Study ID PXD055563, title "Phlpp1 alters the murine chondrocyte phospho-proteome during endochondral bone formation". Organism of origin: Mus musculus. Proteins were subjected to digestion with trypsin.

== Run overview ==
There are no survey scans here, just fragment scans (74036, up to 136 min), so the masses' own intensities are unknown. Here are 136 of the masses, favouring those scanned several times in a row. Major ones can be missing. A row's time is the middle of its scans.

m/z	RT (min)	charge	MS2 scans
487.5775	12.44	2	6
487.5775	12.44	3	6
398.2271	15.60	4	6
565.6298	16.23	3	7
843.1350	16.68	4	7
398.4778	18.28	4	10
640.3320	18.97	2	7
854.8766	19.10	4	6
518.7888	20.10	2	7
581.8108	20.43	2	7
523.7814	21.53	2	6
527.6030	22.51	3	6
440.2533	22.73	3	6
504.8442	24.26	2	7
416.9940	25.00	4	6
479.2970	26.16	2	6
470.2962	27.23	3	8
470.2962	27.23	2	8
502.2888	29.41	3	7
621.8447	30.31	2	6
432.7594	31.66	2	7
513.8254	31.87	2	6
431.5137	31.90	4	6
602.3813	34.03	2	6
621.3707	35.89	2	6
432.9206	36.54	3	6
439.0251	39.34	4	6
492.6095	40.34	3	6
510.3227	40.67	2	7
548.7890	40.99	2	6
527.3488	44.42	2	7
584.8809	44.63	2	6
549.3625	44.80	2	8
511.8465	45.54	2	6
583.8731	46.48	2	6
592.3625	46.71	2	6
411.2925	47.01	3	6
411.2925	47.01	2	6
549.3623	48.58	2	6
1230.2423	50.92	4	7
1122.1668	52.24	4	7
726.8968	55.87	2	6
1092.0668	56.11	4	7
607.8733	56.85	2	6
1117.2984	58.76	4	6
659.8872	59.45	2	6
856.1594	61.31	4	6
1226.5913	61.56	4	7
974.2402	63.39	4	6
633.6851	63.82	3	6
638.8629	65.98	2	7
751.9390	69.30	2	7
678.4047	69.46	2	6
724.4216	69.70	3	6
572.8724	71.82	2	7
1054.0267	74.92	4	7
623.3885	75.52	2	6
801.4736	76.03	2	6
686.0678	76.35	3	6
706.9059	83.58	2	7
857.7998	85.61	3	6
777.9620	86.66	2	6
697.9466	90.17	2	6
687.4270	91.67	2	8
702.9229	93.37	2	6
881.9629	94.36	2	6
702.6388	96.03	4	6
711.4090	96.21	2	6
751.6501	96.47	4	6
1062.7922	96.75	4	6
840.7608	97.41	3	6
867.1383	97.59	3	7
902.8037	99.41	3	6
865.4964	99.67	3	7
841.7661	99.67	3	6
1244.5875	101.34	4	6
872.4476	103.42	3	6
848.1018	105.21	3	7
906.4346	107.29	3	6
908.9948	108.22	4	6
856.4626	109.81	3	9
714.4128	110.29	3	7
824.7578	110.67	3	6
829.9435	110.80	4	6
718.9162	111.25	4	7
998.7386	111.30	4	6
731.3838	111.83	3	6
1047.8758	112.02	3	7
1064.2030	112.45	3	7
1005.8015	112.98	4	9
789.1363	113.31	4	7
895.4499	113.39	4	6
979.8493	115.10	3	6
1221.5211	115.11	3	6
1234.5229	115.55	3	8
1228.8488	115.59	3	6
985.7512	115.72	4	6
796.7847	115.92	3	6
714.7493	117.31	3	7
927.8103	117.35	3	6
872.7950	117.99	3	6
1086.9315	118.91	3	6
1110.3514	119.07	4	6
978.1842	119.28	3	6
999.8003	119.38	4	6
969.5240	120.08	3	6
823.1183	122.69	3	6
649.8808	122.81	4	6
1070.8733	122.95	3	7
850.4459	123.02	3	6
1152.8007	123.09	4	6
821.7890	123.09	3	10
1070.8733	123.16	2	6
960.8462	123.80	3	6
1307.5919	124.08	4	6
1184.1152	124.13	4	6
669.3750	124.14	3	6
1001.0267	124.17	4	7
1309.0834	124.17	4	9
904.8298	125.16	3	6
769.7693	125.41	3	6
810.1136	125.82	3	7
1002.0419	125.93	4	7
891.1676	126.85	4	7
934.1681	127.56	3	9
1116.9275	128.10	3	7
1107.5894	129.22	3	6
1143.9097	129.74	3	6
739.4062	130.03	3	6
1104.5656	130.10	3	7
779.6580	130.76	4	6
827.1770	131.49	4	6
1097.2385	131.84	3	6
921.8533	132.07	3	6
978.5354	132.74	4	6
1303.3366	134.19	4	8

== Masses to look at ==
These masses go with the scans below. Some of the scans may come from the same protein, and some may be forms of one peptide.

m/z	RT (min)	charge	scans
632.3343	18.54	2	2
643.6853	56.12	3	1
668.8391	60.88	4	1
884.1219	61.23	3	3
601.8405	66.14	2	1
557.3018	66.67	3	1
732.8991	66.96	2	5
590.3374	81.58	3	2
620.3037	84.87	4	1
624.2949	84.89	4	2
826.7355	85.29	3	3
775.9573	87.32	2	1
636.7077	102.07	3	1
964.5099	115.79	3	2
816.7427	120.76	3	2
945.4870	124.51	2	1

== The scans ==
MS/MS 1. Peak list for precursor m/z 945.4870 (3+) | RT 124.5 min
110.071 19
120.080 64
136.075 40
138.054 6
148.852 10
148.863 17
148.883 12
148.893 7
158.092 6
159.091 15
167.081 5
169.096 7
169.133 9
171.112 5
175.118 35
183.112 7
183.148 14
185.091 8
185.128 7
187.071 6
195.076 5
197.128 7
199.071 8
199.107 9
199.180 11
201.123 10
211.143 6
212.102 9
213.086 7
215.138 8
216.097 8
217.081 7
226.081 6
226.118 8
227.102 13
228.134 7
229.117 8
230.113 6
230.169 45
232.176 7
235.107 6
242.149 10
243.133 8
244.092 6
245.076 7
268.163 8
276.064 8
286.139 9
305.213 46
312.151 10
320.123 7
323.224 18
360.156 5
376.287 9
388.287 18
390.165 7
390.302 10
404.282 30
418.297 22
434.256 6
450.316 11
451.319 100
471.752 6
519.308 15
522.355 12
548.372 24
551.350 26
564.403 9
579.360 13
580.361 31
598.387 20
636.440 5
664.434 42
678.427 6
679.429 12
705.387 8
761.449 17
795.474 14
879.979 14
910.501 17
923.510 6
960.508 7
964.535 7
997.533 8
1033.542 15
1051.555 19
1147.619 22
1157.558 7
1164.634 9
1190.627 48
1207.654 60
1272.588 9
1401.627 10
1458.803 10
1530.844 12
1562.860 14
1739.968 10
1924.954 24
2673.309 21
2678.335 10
Identified fragments:
120.08 → imm F
136.08 → imm Y
305.21 → tag ion
360.16 → int. IMD
376.29 → a1
390.17 → int. PEY
404.28 → b1
551.35 → b2
636.44 → a3
664.43 → b3
795.47 → b4
910.50 → b5
997.53 → b6
1157.56 → b7
1190.63 → y10-17
1207.65 → y10
1272.59 → b8
1401.63 → b9
1562.86 → y13
1924.95 → y16
Call: (tmtpro)-VFIMDSC(cam)DELIPEYLNFIRGV
Chance of being right: 0.99
From: Heat shock protein HSP 90-beta (Hsp90ab1, P11499)

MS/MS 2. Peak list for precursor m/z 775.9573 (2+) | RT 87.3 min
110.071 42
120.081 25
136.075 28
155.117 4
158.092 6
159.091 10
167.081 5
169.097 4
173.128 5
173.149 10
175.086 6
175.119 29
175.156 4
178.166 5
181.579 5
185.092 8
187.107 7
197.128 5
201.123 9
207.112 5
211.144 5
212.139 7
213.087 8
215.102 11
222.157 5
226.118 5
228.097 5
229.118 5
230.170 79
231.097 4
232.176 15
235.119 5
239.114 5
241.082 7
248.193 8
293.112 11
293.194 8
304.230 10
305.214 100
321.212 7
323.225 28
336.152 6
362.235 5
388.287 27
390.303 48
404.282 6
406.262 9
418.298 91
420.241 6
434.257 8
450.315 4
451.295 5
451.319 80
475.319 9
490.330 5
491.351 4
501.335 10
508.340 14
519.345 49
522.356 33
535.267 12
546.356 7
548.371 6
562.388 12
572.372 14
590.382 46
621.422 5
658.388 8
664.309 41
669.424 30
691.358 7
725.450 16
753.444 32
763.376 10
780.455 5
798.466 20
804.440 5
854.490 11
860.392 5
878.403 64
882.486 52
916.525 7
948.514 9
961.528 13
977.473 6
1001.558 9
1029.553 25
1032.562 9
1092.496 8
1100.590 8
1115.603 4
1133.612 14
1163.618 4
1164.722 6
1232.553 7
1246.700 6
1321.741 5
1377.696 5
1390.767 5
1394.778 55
Identified fragments:
120.08 → imm F
136.08 → imm Y
293.11 → int. YE
305.21 → tag ion
336.15 → int. TAY
390.30 → a1
418.30 → b1
451.32 → y1
491.35 → a2
501.34 → b2-18
519.35 → b2
522.36 → y2
562.39 → a3
572.37 → b3-18
590.38 → b3
669.42 → y3
725.45 → a4
753.44 → b4
780.46 → y4-18
798.47 → y4
854.49 → a5
882.49 → b5
961.53 → y5
1001.56 → a6
1029.55 → b6
1032.56 → y6
1100.59 → b7
1115.60 → y7-18
1133.61 → y7
Call: (tmtpro)-LTAYEFAK(tmtpro)
Chance of being right: 0.99
From: Estradiol 17-beta-dehydrogenase 11 (Hsd17b11, Q9EQ06) (or a close relative)

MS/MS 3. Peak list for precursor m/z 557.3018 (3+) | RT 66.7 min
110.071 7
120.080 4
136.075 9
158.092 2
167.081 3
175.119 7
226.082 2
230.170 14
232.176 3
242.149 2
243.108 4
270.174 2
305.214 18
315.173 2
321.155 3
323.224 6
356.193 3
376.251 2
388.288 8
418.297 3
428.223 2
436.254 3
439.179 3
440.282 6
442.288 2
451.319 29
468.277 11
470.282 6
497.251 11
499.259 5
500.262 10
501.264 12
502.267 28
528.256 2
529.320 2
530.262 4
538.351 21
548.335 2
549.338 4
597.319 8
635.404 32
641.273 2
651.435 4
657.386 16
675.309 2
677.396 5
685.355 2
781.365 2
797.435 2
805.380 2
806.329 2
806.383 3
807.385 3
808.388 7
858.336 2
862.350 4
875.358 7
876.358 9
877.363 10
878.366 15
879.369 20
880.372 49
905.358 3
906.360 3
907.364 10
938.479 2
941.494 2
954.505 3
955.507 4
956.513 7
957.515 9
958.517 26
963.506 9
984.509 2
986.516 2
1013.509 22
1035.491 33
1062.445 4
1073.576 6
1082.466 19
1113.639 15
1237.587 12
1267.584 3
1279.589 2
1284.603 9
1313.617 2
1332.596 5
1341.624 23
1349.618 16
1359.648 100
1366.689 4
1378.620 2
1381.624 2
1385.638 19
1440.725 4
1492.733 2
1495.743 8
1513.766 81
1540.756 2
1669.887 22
Identified fragments:
136.08 → imm Y
305.21 → tag ion
440.28 → a1
451.32 → y1
468.28 → b1
538.35 → y2
597.32 → b2
635.40 → y3
797.44 → b4
1035.49 → b6
1073.58 → y7
1669.89 → prec
Call: (tmtpro)-YESLTDPSK(tmtpro) with a sodium ion in place of a proton (+21.982 Da) (unlocalised)
Chance of being right: 0.90
From: Heat shock protein HSP 90-beta (Hsp90ab1, P11499) (or a close relative)

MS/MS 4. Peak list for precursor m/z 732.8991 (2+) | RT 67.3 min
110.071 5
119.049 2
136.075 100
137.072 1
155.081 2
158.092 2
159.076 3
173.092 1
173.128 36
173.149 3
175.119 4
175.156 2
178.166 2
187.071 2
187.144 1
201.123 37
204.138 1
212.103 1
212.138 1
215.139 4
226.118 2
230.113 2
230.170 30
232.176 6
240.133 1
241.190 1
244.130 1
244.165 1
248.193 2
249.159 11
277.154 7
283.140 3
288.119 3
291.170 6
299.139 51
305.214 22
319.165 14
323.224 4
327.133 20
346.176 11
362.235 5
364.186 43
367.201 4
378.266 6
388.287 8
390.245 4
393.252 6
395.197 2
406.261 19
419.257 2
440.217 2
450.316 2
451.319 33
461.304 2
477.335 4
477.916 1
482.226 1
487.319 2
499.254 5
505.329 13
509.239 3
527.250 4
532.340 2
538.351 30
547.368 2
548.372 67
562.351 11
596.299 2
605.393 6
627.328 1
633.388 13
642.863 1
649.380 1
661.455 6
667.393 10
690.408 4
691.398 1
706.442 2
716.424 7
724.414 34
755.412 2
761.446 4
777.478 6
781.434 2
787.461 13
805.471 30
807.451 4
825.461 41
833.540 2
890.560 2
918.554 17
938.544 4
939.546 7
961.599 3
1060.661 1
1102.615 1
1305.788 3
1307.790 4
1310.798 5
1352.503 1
Identified fragments:
136.08 → imm Y
159.08 → int. TG
173.13 → a2
187.07 → int. GE
187.14 → int. IT-28
201.12 → b2
215.14 → int. IT
249.16 → int. IY-28
277.15 → int. IY
288.12 → int. TGE
299.14 → int. YY-28
305.21 → tag ion
327.13 → int. YY
346.18 → b3-18
364.19 → b3
440.22 → int. IYY
451.32 → y1
499.25 → a4
509.24 → b4-18
527.25 → b4
538.35 → y2
649.38 → y3-18
667.39 → y3
724.41 → y4
807.45 → y5-18
825.46 → y5
938.54 → y6
Call: SIYYITGESK(tmtpro)
Chance of being right: 0.99
From: Heat shock protein HSP 90-beta (Hsp90ab1, P11499)

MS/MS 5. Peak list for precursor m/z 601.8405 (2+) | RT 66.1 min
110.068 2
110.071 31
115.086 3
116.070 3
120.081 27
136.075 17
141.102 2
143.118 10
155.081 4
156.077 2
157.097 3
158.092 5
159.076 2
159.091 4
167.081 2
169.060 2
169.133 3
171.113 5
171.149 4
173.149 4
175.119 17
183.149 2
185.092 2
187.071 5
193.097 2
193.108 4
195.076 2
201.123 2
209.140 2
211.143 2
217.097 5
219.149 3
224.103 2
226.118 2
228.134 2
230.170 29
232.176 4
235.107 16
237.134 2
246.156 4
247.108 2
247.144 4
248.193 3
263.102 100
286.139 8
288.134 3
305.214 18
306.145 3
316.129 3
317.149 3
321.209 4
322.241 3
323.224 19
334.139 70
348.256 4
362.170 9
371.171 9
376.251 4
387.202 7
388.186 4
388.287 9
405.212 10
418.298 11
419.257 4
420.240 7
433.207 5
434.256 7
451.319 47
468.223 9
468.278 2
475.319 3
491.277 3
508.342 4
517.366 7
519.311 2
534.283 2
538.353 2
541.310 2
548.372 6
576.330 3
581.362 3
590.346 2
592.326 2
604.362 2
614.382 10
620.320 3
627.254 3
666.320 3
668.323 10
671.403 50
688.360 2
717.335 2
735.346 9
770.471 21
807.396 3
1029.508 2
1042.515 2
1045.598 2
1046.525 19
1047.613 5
Identified fragments:
120.08 → imm F
136.08 → imm Y
143.12 → int. AV-28
157.10 → int. VG
159.08 → int. DA-28
171.11 → int. AV
187.07 → int. DA
235.11 → a2
263.10 → b2
286.14 → int. DAV
305.21 → tag ion
306.15 → a3
316.13 → b3-18
334.14 → b3
405.21 → a4
433.21 → b4
451.32 → y1
614.38 → y2
671.40 → y3
770.47 → y4
Call: FDAVVGYK(tmtpro)
Chance of being right: 0.99
From: Estradiol 17-beta-dehydrogenase 11 (Hsd17b11, Q9EQ06)

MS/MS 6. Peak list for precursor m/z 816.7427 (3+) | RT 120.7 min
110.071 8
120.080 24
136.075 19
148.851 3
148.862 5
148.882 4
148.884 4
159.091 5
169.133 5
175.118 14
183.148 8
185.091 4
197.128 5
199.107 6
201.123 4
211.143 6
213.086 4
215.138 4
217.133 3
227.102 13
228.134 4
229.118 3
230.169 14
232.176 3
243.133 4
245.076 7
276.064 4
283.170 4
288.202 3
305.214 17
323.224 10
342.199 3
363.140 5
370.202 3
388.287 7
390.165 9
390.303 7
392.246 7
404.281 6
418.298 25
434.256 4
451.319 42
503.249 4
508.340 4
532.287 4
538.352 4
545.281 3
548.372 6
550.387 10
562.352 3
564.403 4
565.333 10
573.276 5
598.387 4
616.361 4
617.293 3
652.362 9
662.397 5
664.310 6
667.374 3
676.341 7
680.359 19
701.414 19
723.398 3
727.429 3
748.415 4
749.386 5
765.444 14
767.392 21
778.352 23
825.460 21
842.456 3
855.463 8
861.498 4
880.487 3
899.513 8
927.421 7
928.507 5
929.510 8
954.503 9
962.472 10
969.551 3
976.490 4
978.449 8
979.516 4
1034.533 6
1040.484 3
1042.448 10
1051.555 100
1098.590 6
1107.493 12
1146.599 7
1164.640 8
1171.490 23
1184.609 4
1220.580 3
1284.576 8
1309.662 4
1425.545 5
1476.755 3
Identified fragments:
120.08 → imm F
136.08 → imm Y
175.12 → y1
183.15 → int. IP-28
199.11 → int. PE-28
211.14 → int. IP
215.14 → int. EL-28
227.10 → int. PE
228.13 → int. LN
243.13 → int. EL
245.08 → int. DE
276.06 → int. C(cam)D
288.20 → y2
305.21 → tag ion
390.17 → int. PEY
390.30 → a1
418.30 → b1
503.25 → int. IPEY
532.29 → y4-17
565.33 → b2
616.36 → b3-64
617.29 → int. PEYLN
652.36 → a3
662.40 → y5
680.36 → b3
749.39 → b4-18
767.39 → b4
825.46 → y6
927.42 → b5
954.50 → y7
978.45 → b6-64
1034.53 → y8-17
1042.45 → b6
1051.56 → y8
1107.49 → b7-64
1164.64 → y9
1171.49 → b7
1220.58 → b8-64
1284.58 → b8
Call: (tmtpro)-IM(ox)DSC(cam)DELIPEYLNFIR
Chance of being right: 0.99
From: Heat shock protein HSP 90-beta (Hsp90ab1, P11499)

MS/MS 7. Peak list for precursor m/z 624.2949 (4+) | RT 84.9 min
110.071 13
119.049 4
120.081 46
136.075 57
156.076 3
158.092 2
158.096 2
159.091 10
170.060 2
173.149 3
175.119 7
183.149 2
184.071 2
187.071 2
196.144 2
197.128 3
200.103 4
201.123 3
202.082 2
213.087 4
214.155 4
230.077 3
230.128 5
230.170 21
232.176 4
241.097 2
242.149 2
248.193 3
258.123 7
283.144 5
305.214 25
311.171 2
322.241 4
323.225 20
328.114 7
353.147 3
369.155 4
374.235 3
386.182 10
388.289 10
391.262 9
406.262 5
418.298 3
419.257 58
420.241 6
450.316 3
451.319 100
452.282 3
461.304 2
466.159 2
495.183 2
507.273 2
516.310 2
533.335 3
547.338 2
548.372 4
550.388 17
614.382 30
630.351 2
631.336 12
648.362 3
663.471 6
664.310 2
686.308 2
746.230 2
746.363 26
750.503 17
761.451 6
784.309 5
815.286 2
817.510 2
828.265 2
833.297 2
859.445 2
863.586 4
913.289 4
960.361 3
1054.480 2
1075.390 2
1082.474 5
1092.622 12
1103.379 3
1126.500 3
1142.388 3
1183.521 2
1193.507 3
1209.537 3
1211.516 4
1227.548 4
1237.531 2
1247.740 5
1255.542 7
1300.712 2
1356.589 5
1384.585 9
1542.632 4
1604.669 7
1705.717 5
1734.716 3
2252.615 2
Identified fragments:
120.08 → imm F
136.08 → imm Y
187.07 → int. GE
213.09 → int. PD
305.21 → tag ion
391.26 → a1
419.26 → b1
451.32 → y1
516.31 → b2
614.38 → y2
631.34 → b3
761.45 → y3
784.31 → b4
1126.50 → b7
1227.55 → a8
1237.53 → b8-18
1255.54 → b8
1356.59 → a9
1384.59 → b9
1604.67 → b11
Call: (tmtpro)-NPDDITQEEYGEFYK(tmtpro) + a calcium ion in place of two protons (+37.947 Da) (site open)
Chance of being right: 0.90
From: Heat shock protein HSP 90-beta (Hsp90ab1, P11499)

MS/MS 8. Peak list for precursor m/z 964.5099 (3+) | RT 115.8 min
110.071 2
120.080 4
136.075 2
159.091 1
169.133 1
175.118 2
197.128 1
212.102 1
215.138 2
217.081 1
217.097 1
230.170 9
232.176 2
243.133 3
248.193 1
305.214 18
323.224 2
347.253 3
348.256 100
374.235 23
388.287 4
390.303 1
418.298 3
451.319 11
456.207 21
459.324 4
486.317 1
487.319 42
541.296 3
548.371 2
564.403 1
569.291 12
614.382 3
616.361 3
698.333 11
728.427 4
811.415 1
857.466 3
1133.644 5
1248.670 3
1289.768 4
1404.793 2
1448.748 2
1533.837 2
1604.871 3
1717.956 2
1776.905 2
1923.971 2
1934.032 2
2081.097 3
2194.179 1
Identified fragments:
120.08 → imm F
136.08 → imm Y
305.21 → tag ion
451.32 → y1
456.21 → b1
541.30 → a2
569.29 → b2
614.38 → y2
698.33 → b3
728.43 → y3
811.42 → b4
857.47 → y4
1289.77 → y5
1404.79 → y6
1533.84 → y7
1604.87 → y8
1717.96 → y9
1934.03 → y11
2081.10 → y12
2194.18 → y13
Call: (tmtpro)-C(triox)LELFSELAEDK(tmtpro)ENYK(tmtpro)
Chance of being right: 0.90
From: Heat shock protein HSP 90-beta (Hsp90ab1, P11499)

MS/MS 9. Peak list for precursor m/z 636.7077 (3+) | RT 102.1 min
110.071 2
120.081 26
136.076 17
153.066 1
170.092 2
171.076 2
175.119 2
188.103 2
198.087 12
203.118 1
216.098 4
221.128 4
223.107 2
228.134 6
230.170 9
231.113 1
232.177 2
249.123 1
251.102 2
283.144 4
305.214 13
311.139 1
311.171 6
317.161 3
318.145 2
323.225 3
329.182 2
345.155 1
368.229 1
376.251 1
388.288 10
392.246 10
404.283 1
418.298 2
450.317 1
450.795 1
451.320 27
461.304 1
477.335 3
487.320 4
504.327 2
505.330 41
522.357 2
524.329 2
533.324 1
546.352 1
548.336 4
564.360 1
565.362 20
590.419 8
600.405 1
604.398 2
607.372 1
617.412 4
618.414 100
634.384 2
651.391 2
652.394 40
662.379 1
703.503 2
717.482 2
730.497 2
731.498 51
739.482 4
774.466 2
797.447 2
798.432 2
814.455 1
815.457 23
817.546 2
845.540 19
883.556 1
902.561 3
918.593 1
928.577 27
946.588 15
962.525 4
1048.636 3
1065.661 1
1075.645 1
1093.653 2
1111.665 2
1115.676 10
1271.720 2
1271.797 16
Identified fragments:
120.08 → imm F
136.08 → imm Y
188.10 → int. NT-28
198.09 → int. NT-18
216.10 → int. NT
221.13 → int. TF-28
223.11 → int. YS-28
228.13 → int. IN
231.11 → int. TF-18
249.12 → int. TF
251.10 → int. YS
283.14 → int. FY-28
305.21 → tag ion
311.14 → int. FY
311.17 → int. INT-18
329.18 → int. INT
392.25 → b1
451.32 → y1
477.34 → a2
487.32 → b2-18
505.33 → b2
548.34 → y2-17
565.36 → y2
590.42 → a3
600.41 → b3-18
618.41 → b3
634.38 → y3-18
652.39 → y3
703.50 → a4
731.50 → b4
797.45 → y4-18
798.43 → y4-17
815.46 → y4
817.55 → a5
845.54 → b5
918.59 → a6
928.58 → b6-18
946.59 → b6
962.53 → y5
1065.66 → a7
1075.65 → b7-18
1093.65 → b7
Call: (tmtpro)-SLIINTFYSNK(tmtpro)
Chance of being right: 0.99
From: Heat shock protein HSP 90-beta (Hsp90ab1, P11499) (or a close relative)

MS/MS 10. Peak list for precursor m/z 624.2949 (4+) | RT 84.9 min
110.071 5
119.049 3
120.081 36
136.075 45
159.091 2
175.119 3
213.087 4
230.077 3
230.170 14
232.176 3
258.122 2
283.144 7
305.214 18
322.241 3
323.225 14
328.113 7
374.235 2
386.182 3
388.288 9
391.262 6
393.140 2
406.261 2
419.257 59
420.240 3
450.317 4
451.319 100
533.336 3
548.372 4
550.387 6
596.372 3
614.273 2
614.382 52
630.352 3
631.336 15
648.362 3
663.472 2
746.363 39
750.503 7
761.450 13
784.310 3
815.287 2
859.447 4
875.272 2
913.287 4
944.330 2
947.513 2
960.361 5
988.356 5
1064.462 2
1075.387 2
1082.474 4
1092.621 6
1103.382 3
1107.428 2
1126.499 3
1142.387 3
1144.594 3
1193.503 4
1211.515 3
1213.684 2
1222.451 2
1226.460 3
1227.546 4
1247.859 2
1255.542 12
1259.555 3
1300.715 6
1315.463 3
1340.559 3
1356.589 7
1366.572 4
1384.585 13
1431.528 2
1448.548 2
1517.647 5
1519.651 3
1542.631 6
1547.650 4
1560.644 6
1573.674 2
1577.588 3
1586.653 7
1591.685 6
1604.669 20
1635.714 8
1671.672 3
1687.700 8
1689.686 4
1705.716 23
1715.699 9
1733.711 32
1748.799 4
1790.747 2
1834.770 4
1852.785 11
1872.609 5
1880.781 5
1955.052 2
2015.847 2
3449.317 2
The same precursor as scan 7 and at about the same time. A modification may sit on another residue here, which would move the fragments between the two sites. Recurring here: that scan's b1, b3, b8, b9, b11, y1, y2 and y3.
Identified fragments:
120.08 → imm F
136.08 → imm Y
213.09 → int. PD
305.21 → tag ion
328.11 → int. PDD
391.26 → a1
419.26 → b1
451.32 → y1
596.37 → y2-18
614.38 → y2
631.34 → b3
746.36 → b4
761.45 → y3
859.45 → b5
947.51 → y5
1227.55 → a8
1255.54 → b8
1356.59 → a9
1366.57 → b9-18
1384.59 → b9
1517.65 → y9-17
1519.65 → a10
1547.65 → b10
1586.65 → b11-18
1604.67 → b11
1635.71 → y10
1705.72 → a12
1715.70 → b12-18
1733.71 → b12
1748.80 → y11
1852.79 → a13
1880.78 → b13
Call: (tmtpro)-NPDDITQEEYGEFYK(tmtpro) with a calcium ion in place of two protons (+37.947 Da) (unlocalised)
Chance of being right: 0.90
From: Heat shock protein HSP 90-beta (Hsp90ab1, P11499)

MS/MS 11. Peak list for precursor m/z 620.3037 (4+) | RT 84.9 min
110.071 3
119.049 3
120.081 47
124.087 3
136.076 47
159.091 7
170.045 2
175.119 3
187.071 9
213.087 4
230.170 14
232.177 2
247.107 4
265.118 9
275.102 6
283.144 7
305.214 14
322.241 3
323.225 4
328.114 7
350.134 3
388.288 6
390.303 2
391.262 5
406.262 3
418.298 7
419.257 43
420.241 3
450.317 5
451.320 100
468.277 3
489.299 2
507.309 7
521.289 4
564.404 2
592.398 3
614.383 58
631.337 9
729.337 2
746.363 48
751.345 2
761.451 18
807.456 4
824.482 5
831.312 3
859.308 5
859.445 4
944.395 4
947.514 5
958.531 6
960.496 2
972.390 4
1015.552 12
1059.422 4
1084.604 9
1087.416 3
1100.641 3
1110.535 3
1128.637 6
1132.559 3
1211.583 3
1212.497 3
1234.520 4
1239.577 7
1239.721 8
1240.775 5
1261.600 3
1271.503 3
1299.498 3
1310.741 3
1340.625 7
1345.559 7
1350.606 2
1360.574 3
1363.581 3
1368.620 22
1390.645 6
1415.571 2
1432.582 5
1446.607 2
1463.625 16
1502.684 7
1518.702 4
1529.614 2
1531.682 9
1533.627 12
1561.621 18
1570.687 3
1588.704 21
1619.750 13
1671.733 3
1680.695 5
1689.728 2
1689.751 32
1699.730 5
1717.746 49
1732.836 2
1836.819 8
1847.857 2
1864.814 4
Relative to scan 7, this peptide measures about 15.96 Da lighter. Recurring here: scan 7's b1, b3, y1, y2 and y3. Shifted by that mass: scan 7's b8 to 1239.58, b9 to 1368.62, b11 to 1588.70.
Identified fragments:
120.08 → imm F
136.08 → imm Y
187.07 → int. GE
213.09 → int. PD
305.21 → tag ion
328.11 → int. PDD
350.13 → int. EYG
391.26 → a1
419.26 → b1
451.32 → y1
614.38 → y2
631.34 → b3
729.34 → b4-17
746.36 → b4
751.35 → y9-17(2+)
761.45 → y3
859.45 → b5
947.51 → y5
960.50 → b6
1211.58 → a8
1239.58 → b8
1340.63 → a9
1350.61 → b9-18
1368.62 → b9
1390.65 → y8
1518.70 → y9
1531.68 → b10
1570.69 → b11-18
1588.70 → b11
1619.75 → y10
1689.75 → a12
1699.73 → b12-18
1717.75 → b12
1732.84 → y11
1836.82 → a13
1847.86 → y12
1864.81 → b13
Call: (tmtpro)-NPDDITQEEYGEFYK(tmtpro) and a sodium ion in place of a proton (+21.982 Da), position not fixed by the fragments
Chance of being right: 0.90
From: Heat shock protein HSP 90-beta (Hsp90ab1, P11499)

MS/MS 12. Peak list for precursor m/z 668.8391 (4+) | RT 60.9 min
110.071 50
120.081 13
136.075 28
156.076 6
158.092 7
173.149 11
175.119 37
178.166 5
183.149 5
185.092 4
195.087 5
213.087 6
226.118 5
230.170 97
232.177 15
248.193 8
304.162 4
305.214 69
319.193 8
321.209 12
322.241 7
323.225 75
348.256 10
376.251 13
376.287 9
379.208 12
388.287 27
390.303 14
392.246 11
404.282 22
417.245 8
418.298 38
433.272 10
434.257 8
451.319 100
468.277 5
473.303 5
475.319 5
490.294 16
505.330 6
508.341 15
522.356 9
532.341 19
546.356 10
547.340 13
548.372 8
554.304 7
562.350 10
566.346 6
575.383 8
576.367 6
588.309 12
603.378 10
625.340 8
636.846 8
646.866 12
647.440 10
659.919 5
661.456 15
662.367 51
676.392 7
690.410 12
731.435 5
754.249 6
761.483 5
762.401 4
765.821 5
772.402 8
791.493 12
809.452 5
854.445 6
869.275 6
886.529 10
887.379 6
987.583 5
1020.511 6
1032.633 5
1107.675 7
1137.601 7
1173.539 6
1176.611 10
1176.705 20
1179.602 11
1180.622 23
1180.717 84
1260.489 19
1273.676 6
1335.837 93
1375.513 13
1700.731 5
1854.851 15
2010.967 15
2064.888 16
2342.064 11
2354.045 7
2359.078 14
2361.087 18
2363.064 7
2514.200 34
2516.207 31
Identified fragments:
305.21 → tag ion
390.30 → a1
418.30 → b1
451.32 → y1
547.34 → b2
566.35 → y2
662.37 → b3
1020.51 → b7
2010.97 → y13
Call: (tmtpro)-IEDVGSDEEDDSGK(tmtpro)DK(tmtpro) plus a sodium ion in place of a proton (+21.982 Da), site not determined
Chance of being right: 0.90
From: Heat shock protein HSP 90-beta (Hsp90ab1, P11499)

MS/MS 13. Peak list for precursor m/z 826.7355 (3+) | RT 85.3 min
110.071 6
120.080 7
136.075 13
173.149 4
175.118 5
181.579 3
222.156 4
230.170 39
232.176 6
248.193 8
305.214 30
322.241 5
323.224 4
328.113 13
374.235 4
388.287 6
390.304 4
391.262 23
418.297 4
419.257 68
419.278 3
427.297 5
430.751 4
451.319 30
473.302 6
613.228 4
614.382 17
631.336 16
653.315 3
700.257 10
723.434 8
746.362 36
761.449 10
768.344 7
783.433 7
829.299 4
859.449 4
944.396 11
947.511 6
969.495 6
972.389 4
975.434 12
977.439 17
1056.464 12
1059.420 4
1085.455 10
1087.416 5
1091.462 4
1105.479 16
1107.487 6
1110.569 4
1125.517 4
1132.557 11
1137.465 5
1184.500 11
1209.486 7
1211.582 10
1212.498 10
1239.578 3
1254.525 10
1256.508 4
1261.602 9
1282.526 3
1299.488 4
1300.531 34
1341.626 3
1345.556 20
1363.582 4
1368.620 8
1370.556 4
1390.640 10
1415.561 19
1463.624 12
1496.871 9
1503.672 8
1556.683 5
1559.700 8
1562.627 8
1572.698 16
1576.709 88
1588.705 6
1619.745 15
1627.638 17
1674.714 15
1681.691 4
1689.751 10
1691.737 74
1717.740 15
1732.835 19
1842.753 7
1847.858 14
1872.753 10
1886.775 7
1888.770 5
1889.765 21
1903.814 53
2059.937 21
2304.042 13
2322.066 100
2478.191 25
Same neutral mass as scan 11, at another charge and at about the same time. The peaks in common include scan 11's y1, y2, y3, y5, y8, y10, y11 and y12.
Identified fragments:
120.08 → imm F
136.08 → imm Y
305.21 → tag ion
328.11 → int. PDD
391.26 → a1
419.26 → b1
451.32 → y1
614.38 → y2
631.34 → b3
746.36 → b4
761.45 → y3
859.45 → b5
947.51 → y5
1110.57 → y6
1211.58 → a8
1239.58 → b8
1368.62 → b9
1390.64 → y8
1588.71 → b11
1619.75 → y10
1689.75 → a12
1717.74 → b12
1732.84 → y11
1847.86 → y12
2059.94 → y14
2478.19 → prec
Call: (tmtpro)-NPDDITQEEYGEFYK(tmtpro) with a sodium ion in place of a proton (+21.982 Da); the site is not settled
Chance of being right: 0.90
From: Heat shock protein HSP 90-beta (Hsp90ab1, P11499)

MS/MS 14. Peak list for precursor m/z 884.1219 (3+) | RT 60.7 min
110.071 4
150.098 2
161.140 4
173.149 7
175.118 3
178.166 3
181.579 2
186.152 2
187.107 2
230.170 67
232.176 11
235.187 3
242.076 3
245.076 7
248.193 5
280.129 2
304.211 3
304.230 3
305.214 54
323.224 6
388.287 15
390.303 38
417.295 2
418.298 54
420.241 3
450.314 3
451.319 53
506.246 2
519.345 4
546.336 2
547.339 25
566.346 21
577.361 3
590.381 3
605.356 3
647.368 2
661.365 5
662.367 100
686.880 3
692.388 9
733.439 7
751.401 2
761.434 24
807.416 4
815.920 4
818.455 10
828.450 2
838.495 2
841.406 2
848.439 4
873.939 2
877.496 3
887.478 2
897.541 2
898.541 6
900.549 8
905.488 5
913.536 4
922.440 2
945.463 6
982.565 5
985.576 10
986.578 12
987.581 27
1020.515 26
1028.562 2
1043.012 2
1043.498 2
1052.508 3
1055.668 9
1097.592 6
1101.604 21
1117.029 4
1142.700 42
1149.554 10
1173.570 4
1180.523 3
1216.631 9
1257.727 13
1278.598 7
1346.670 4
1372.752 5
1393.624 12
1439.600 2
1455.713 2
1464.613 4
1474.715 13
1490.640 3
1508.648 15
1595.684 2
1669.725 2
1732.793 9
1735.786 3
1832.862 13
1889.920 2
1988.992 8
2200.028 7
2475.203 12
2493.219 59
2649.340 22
Against scan 12, this peptide measures about 21.98 Da lighter. The peaks in common include that scan's b1, b2, b3, b7, y1 and y2. Shifted by that mass: scan 12's y13 to 1988.99.
Identified fragments:
245.08 → int. ED
305.21 → tag ion
390.30 → a1
418.30 → b1
451.32 → y1
519.35 → a2
547.34 → b2
566.35 → y2
577.36 → int. SGK(tmtpro)
605.36 → int. GK(tmtpro)D
662.37 → b3
686.88 → y7(2+)
692.39 → int. DSGK(tmtpro)
733.44 → a4
751.40 → y8(2+)
761.43 → b4
807.42 → y9-17(2+)
815.92 → y9(2+)
818.46 → b5
877.50 → a6
887.48 → b6-18
905.49 → b6
945.46 → y12(2+)
1020.52 → b7
1043.01 → b14(2+)
1043.50 → y14-18(2+)
1052.51 → y14(2+)
1055.67 → y4
1117.03 → y15(2+)
1142.70 → y5
1149.55 → b8
1257.73 → y6
1278.60 → b9
1372.75 → y7
1393.62 → b10
1490.64 → b11-18
1508.65 → b11
1595.68 → b12
1889.92 → y12
1988.99 → y13
2200.03 → b15
Call: (tmtpro)-IEDVGSDEEDDSGK(tmtpro)DK(tmtpro)
Chance of being right: 0.99
From: Heat shock protein HSP 90-beta (Hsp90ab1, P11499)

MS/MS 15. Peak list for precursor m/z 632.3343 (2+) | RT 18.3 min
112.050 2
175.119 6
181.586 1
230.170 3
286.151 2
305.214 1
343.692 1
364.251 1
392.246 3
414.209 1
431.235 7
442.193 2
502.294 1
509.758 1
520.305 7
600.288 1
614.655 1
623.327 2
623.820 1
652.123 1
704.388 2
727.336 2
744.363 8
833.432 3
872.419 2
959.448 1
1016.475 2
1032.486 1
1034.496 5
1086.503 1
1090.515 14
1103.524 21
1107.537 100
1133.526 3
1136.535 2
Identified fragments:
175.12 → y1
286.15 → y3-17
305.21 → tag ion
364.25 → a1
392.25 → b1
414.21 → y4-17
431.24 → y4
442.19 → int. QPSE
502.29 → b2-18
520.31 → b2
623.33 → prec-18(2+)
623.82 → prec-17(2+)
704.39 → b4
727.34 → y7-17
744.36 → y7
833.43 → b5
872.42 → y8
Call: (tmtpro)-SQPSEQGAR
Chance of being right: 0.99
From: Leucine zipper protein 1 (Luzp1, Q8R4U7)

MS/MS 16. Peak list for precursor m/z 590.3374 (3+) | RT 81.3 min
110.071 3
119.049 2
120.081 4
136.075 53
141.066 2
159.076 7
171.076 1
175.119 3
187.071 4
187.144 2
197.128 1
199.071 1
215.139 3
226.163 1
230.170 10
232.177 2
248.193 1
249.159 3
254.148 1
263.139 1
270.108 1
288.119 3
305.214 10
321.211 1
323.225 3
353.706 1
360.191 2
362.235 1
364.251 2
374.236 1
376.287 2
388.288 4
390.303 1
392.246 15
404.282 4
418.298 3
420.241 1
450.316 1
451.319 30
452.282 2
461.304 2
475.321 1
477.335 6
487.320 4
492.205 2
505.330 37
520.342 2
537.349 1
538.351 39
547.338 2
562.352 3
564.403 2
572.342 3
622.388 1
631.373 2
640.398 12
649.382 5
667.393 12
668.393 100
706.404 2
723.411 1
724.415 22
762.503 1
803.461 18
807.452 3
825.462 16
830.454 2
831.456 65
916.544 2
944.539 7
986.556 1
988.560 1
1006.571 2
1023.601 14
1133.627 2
Against scan 4, the neutral mass is about 304.21 Da heavier. Shared peaks include that scan's y1, y2, y3, y4 and y5. Shifted by that mass: scan 4's b2 to 505.33, b3 to 668.39, b4 to 831.46.
Identified fragments:
136.08 → imm Y
141.07 → int. TG-18
159.08 → int. TG
187.07 → int. GE
187.14 → int. IT-28
197.13 → int. IT-18
215.14 → int. IT
226.16 → y1(2+)
270.11 → int. TGE-18
288.12 → int. TGE
305.21 → tag ion
353.71 → y4-18(2+)
364.25 → a1
392.25 → b1
451.32 → y1
477.34 → a2
487.32 → b2-18
505.33 → b2
520.34 → y2-18
538.35 → y2
640.40 → a3
649.38 → y3-18
667.39 → y3
668.39 → b3
706.40 → y4-18
724.42 → y4
803.46 → a4
807.45 → y5-18
825.46 → y5
831.46 → b4
916.54 → a5
944.54 → b5
Call: (tmtpro)-SIYYITGESK(tmtpro)
Chance of being right: 0.99
From: Heat shock protein HSP 90-beta (Hsp90ab1, P11499)

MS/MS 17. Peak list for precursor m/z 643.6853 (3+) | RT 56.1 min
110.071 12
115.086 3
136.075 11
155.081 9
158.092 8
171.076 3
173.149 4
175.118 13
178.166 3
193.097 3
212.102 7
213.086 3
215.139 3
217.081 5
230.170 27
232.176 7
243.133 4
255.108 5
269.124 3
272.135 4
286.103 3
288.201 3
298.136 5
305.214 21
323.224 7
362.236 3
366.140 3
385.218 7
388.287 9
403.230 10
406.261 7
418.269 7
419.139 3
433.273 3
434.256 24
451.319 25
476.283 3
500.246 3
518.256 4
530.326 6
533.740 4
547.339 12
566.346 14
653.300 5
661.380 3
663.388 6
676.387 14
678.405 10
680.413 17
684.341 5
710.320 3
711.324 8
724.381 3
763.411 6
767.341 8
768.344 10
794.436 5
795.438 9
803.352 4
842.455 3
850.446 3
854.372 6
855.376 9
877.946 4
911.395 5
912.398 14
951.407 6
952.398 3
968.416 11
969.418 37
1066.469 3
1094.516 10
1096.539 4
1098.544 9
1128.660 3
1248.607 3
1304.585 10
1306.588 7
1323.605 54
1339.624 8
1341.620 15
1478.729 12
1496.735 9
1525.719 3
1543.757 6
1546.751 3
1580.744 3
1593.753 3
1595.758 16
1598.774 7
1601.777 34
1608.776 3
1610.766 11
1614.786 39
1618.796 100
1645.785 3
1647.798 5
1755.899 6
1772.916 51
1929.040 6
Identified fragments:
305.21 → tag ion
406.26 → a1
418.27 → y4(2+)
434.26 → b1
451.32 → y1
547.34 → b2
566.35 → y2
676.39 → b3
763.41 → b4
850.45 → b5
1094.52 → b7
1478.73 → b10
1929.04 → prec
Call: (tmtpro)-ELESSEDRLDK(tmtpro)
Chance of being right: 0.90
From: Leucine zipper protein 1 (Luzp1, Q8R4U7)

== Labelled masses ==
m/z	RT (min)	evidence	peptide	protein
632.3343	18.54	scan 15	(tmtpro)-SQPSEQGAR	Luzp1
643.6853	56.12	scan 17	(tmtpro)-ELESSEDRLDK(tmtpro)	Luzp1
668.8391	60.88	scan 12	(tmtpro)-IEDVGSDEEDDSGK(tmtpro)DK(tmtpro) with a sodium ion in place of a proton (+21.982 Da) (unlocalised)	Hsp90ab1
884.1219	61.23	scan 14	(tmtpro)-IEDVGSDEEDDSGK(tmtpro)DK(tmtpro)	Hsp90ab1
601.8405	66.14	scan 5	FDAVVGYK(tmtpro)	Hsd17b11
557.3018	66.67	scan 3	(tmtpro)-YESLTDPSK(tmtpro) plus a sodium ion in place of a proton (+21.982 Da), site not determined	Hsp90ab1 (or a close relative)
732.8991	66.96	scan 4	SIYYITGESK(tmtpro)	Hsp90ab1
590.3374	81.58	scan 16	(tmtpro)-SIYYITGESK(tmtpro)	Hsp90ab1
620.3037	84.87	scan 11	(tmtpro)-NPDDITQEEYGEFYK(tmtpro), carrying a sodium ion in place of a proton (+21.982 Da) at an undetermined site	Hsp90ab1
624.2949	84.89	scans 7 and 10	(tmtpro)-NPDDITQEEYGEFYK(tmtpro) and a calcium ion in place of two protons (+37.947 Da), position not fixed by the fragments	Hsp90ab1
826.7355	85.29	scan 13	(tmtpro)-NPDDITQEEYGEFYK(tmtpro), carrying a sodium ion in place of a proton (+21.982 Da) at an undetermined site	Hsp90ab1
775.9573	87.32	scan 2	(tmtpro)-LTAYEFAK(tmtpro)	Hsd17b11 (or a close relative)
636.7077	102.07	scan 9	(tmtpro)-SLIINTFYSNK(tmtpro)	Hsp90ab1 (or a close relative)
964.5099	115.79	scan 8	(tmtpro)-C(triox)LELFSELAEDK(tmtpro)ENYK(tmtpro)	Hsp90ab1
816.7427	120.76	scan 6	(tmtpro)-IM(ox)DSC(cam)DELIPEYLNFIR	Hsp90ab1
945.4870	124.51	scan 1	(tmtpro)-VFIMDSC(cam)DELIPEYLNFIRGV	Hsp90ab1

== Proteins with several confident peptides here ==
- Scans 1, 3, 4, 6, 7, 8, 9, 10, 11, 12, 13, 14 and 16: 8 peptides of Heat shock protein HSP 90-beta (Hsp90ab1, P11499). These scans cover residues 26-36, 56-64, 250-265, 292-306, 360-380, 412-427 and 482-491 of its 724 residues. 2 of the peptides could also come from a close relative.
- Scans 2 and 5: 2 peptides of Estradiol 17-beta-dehydrogenase 11 (Hsd17b11, Q9EQ06). These scans cover residues 51-58 and 289-296 of its 298 residues. 1 of the peptides could also come from a close relative.
- Scans 15 and 17: 2 peptides of Leucine zipper protein 1 (Luzp1, Q8R4U7). These scans cover residues 164-174 and 962-970 of its 1068 residues.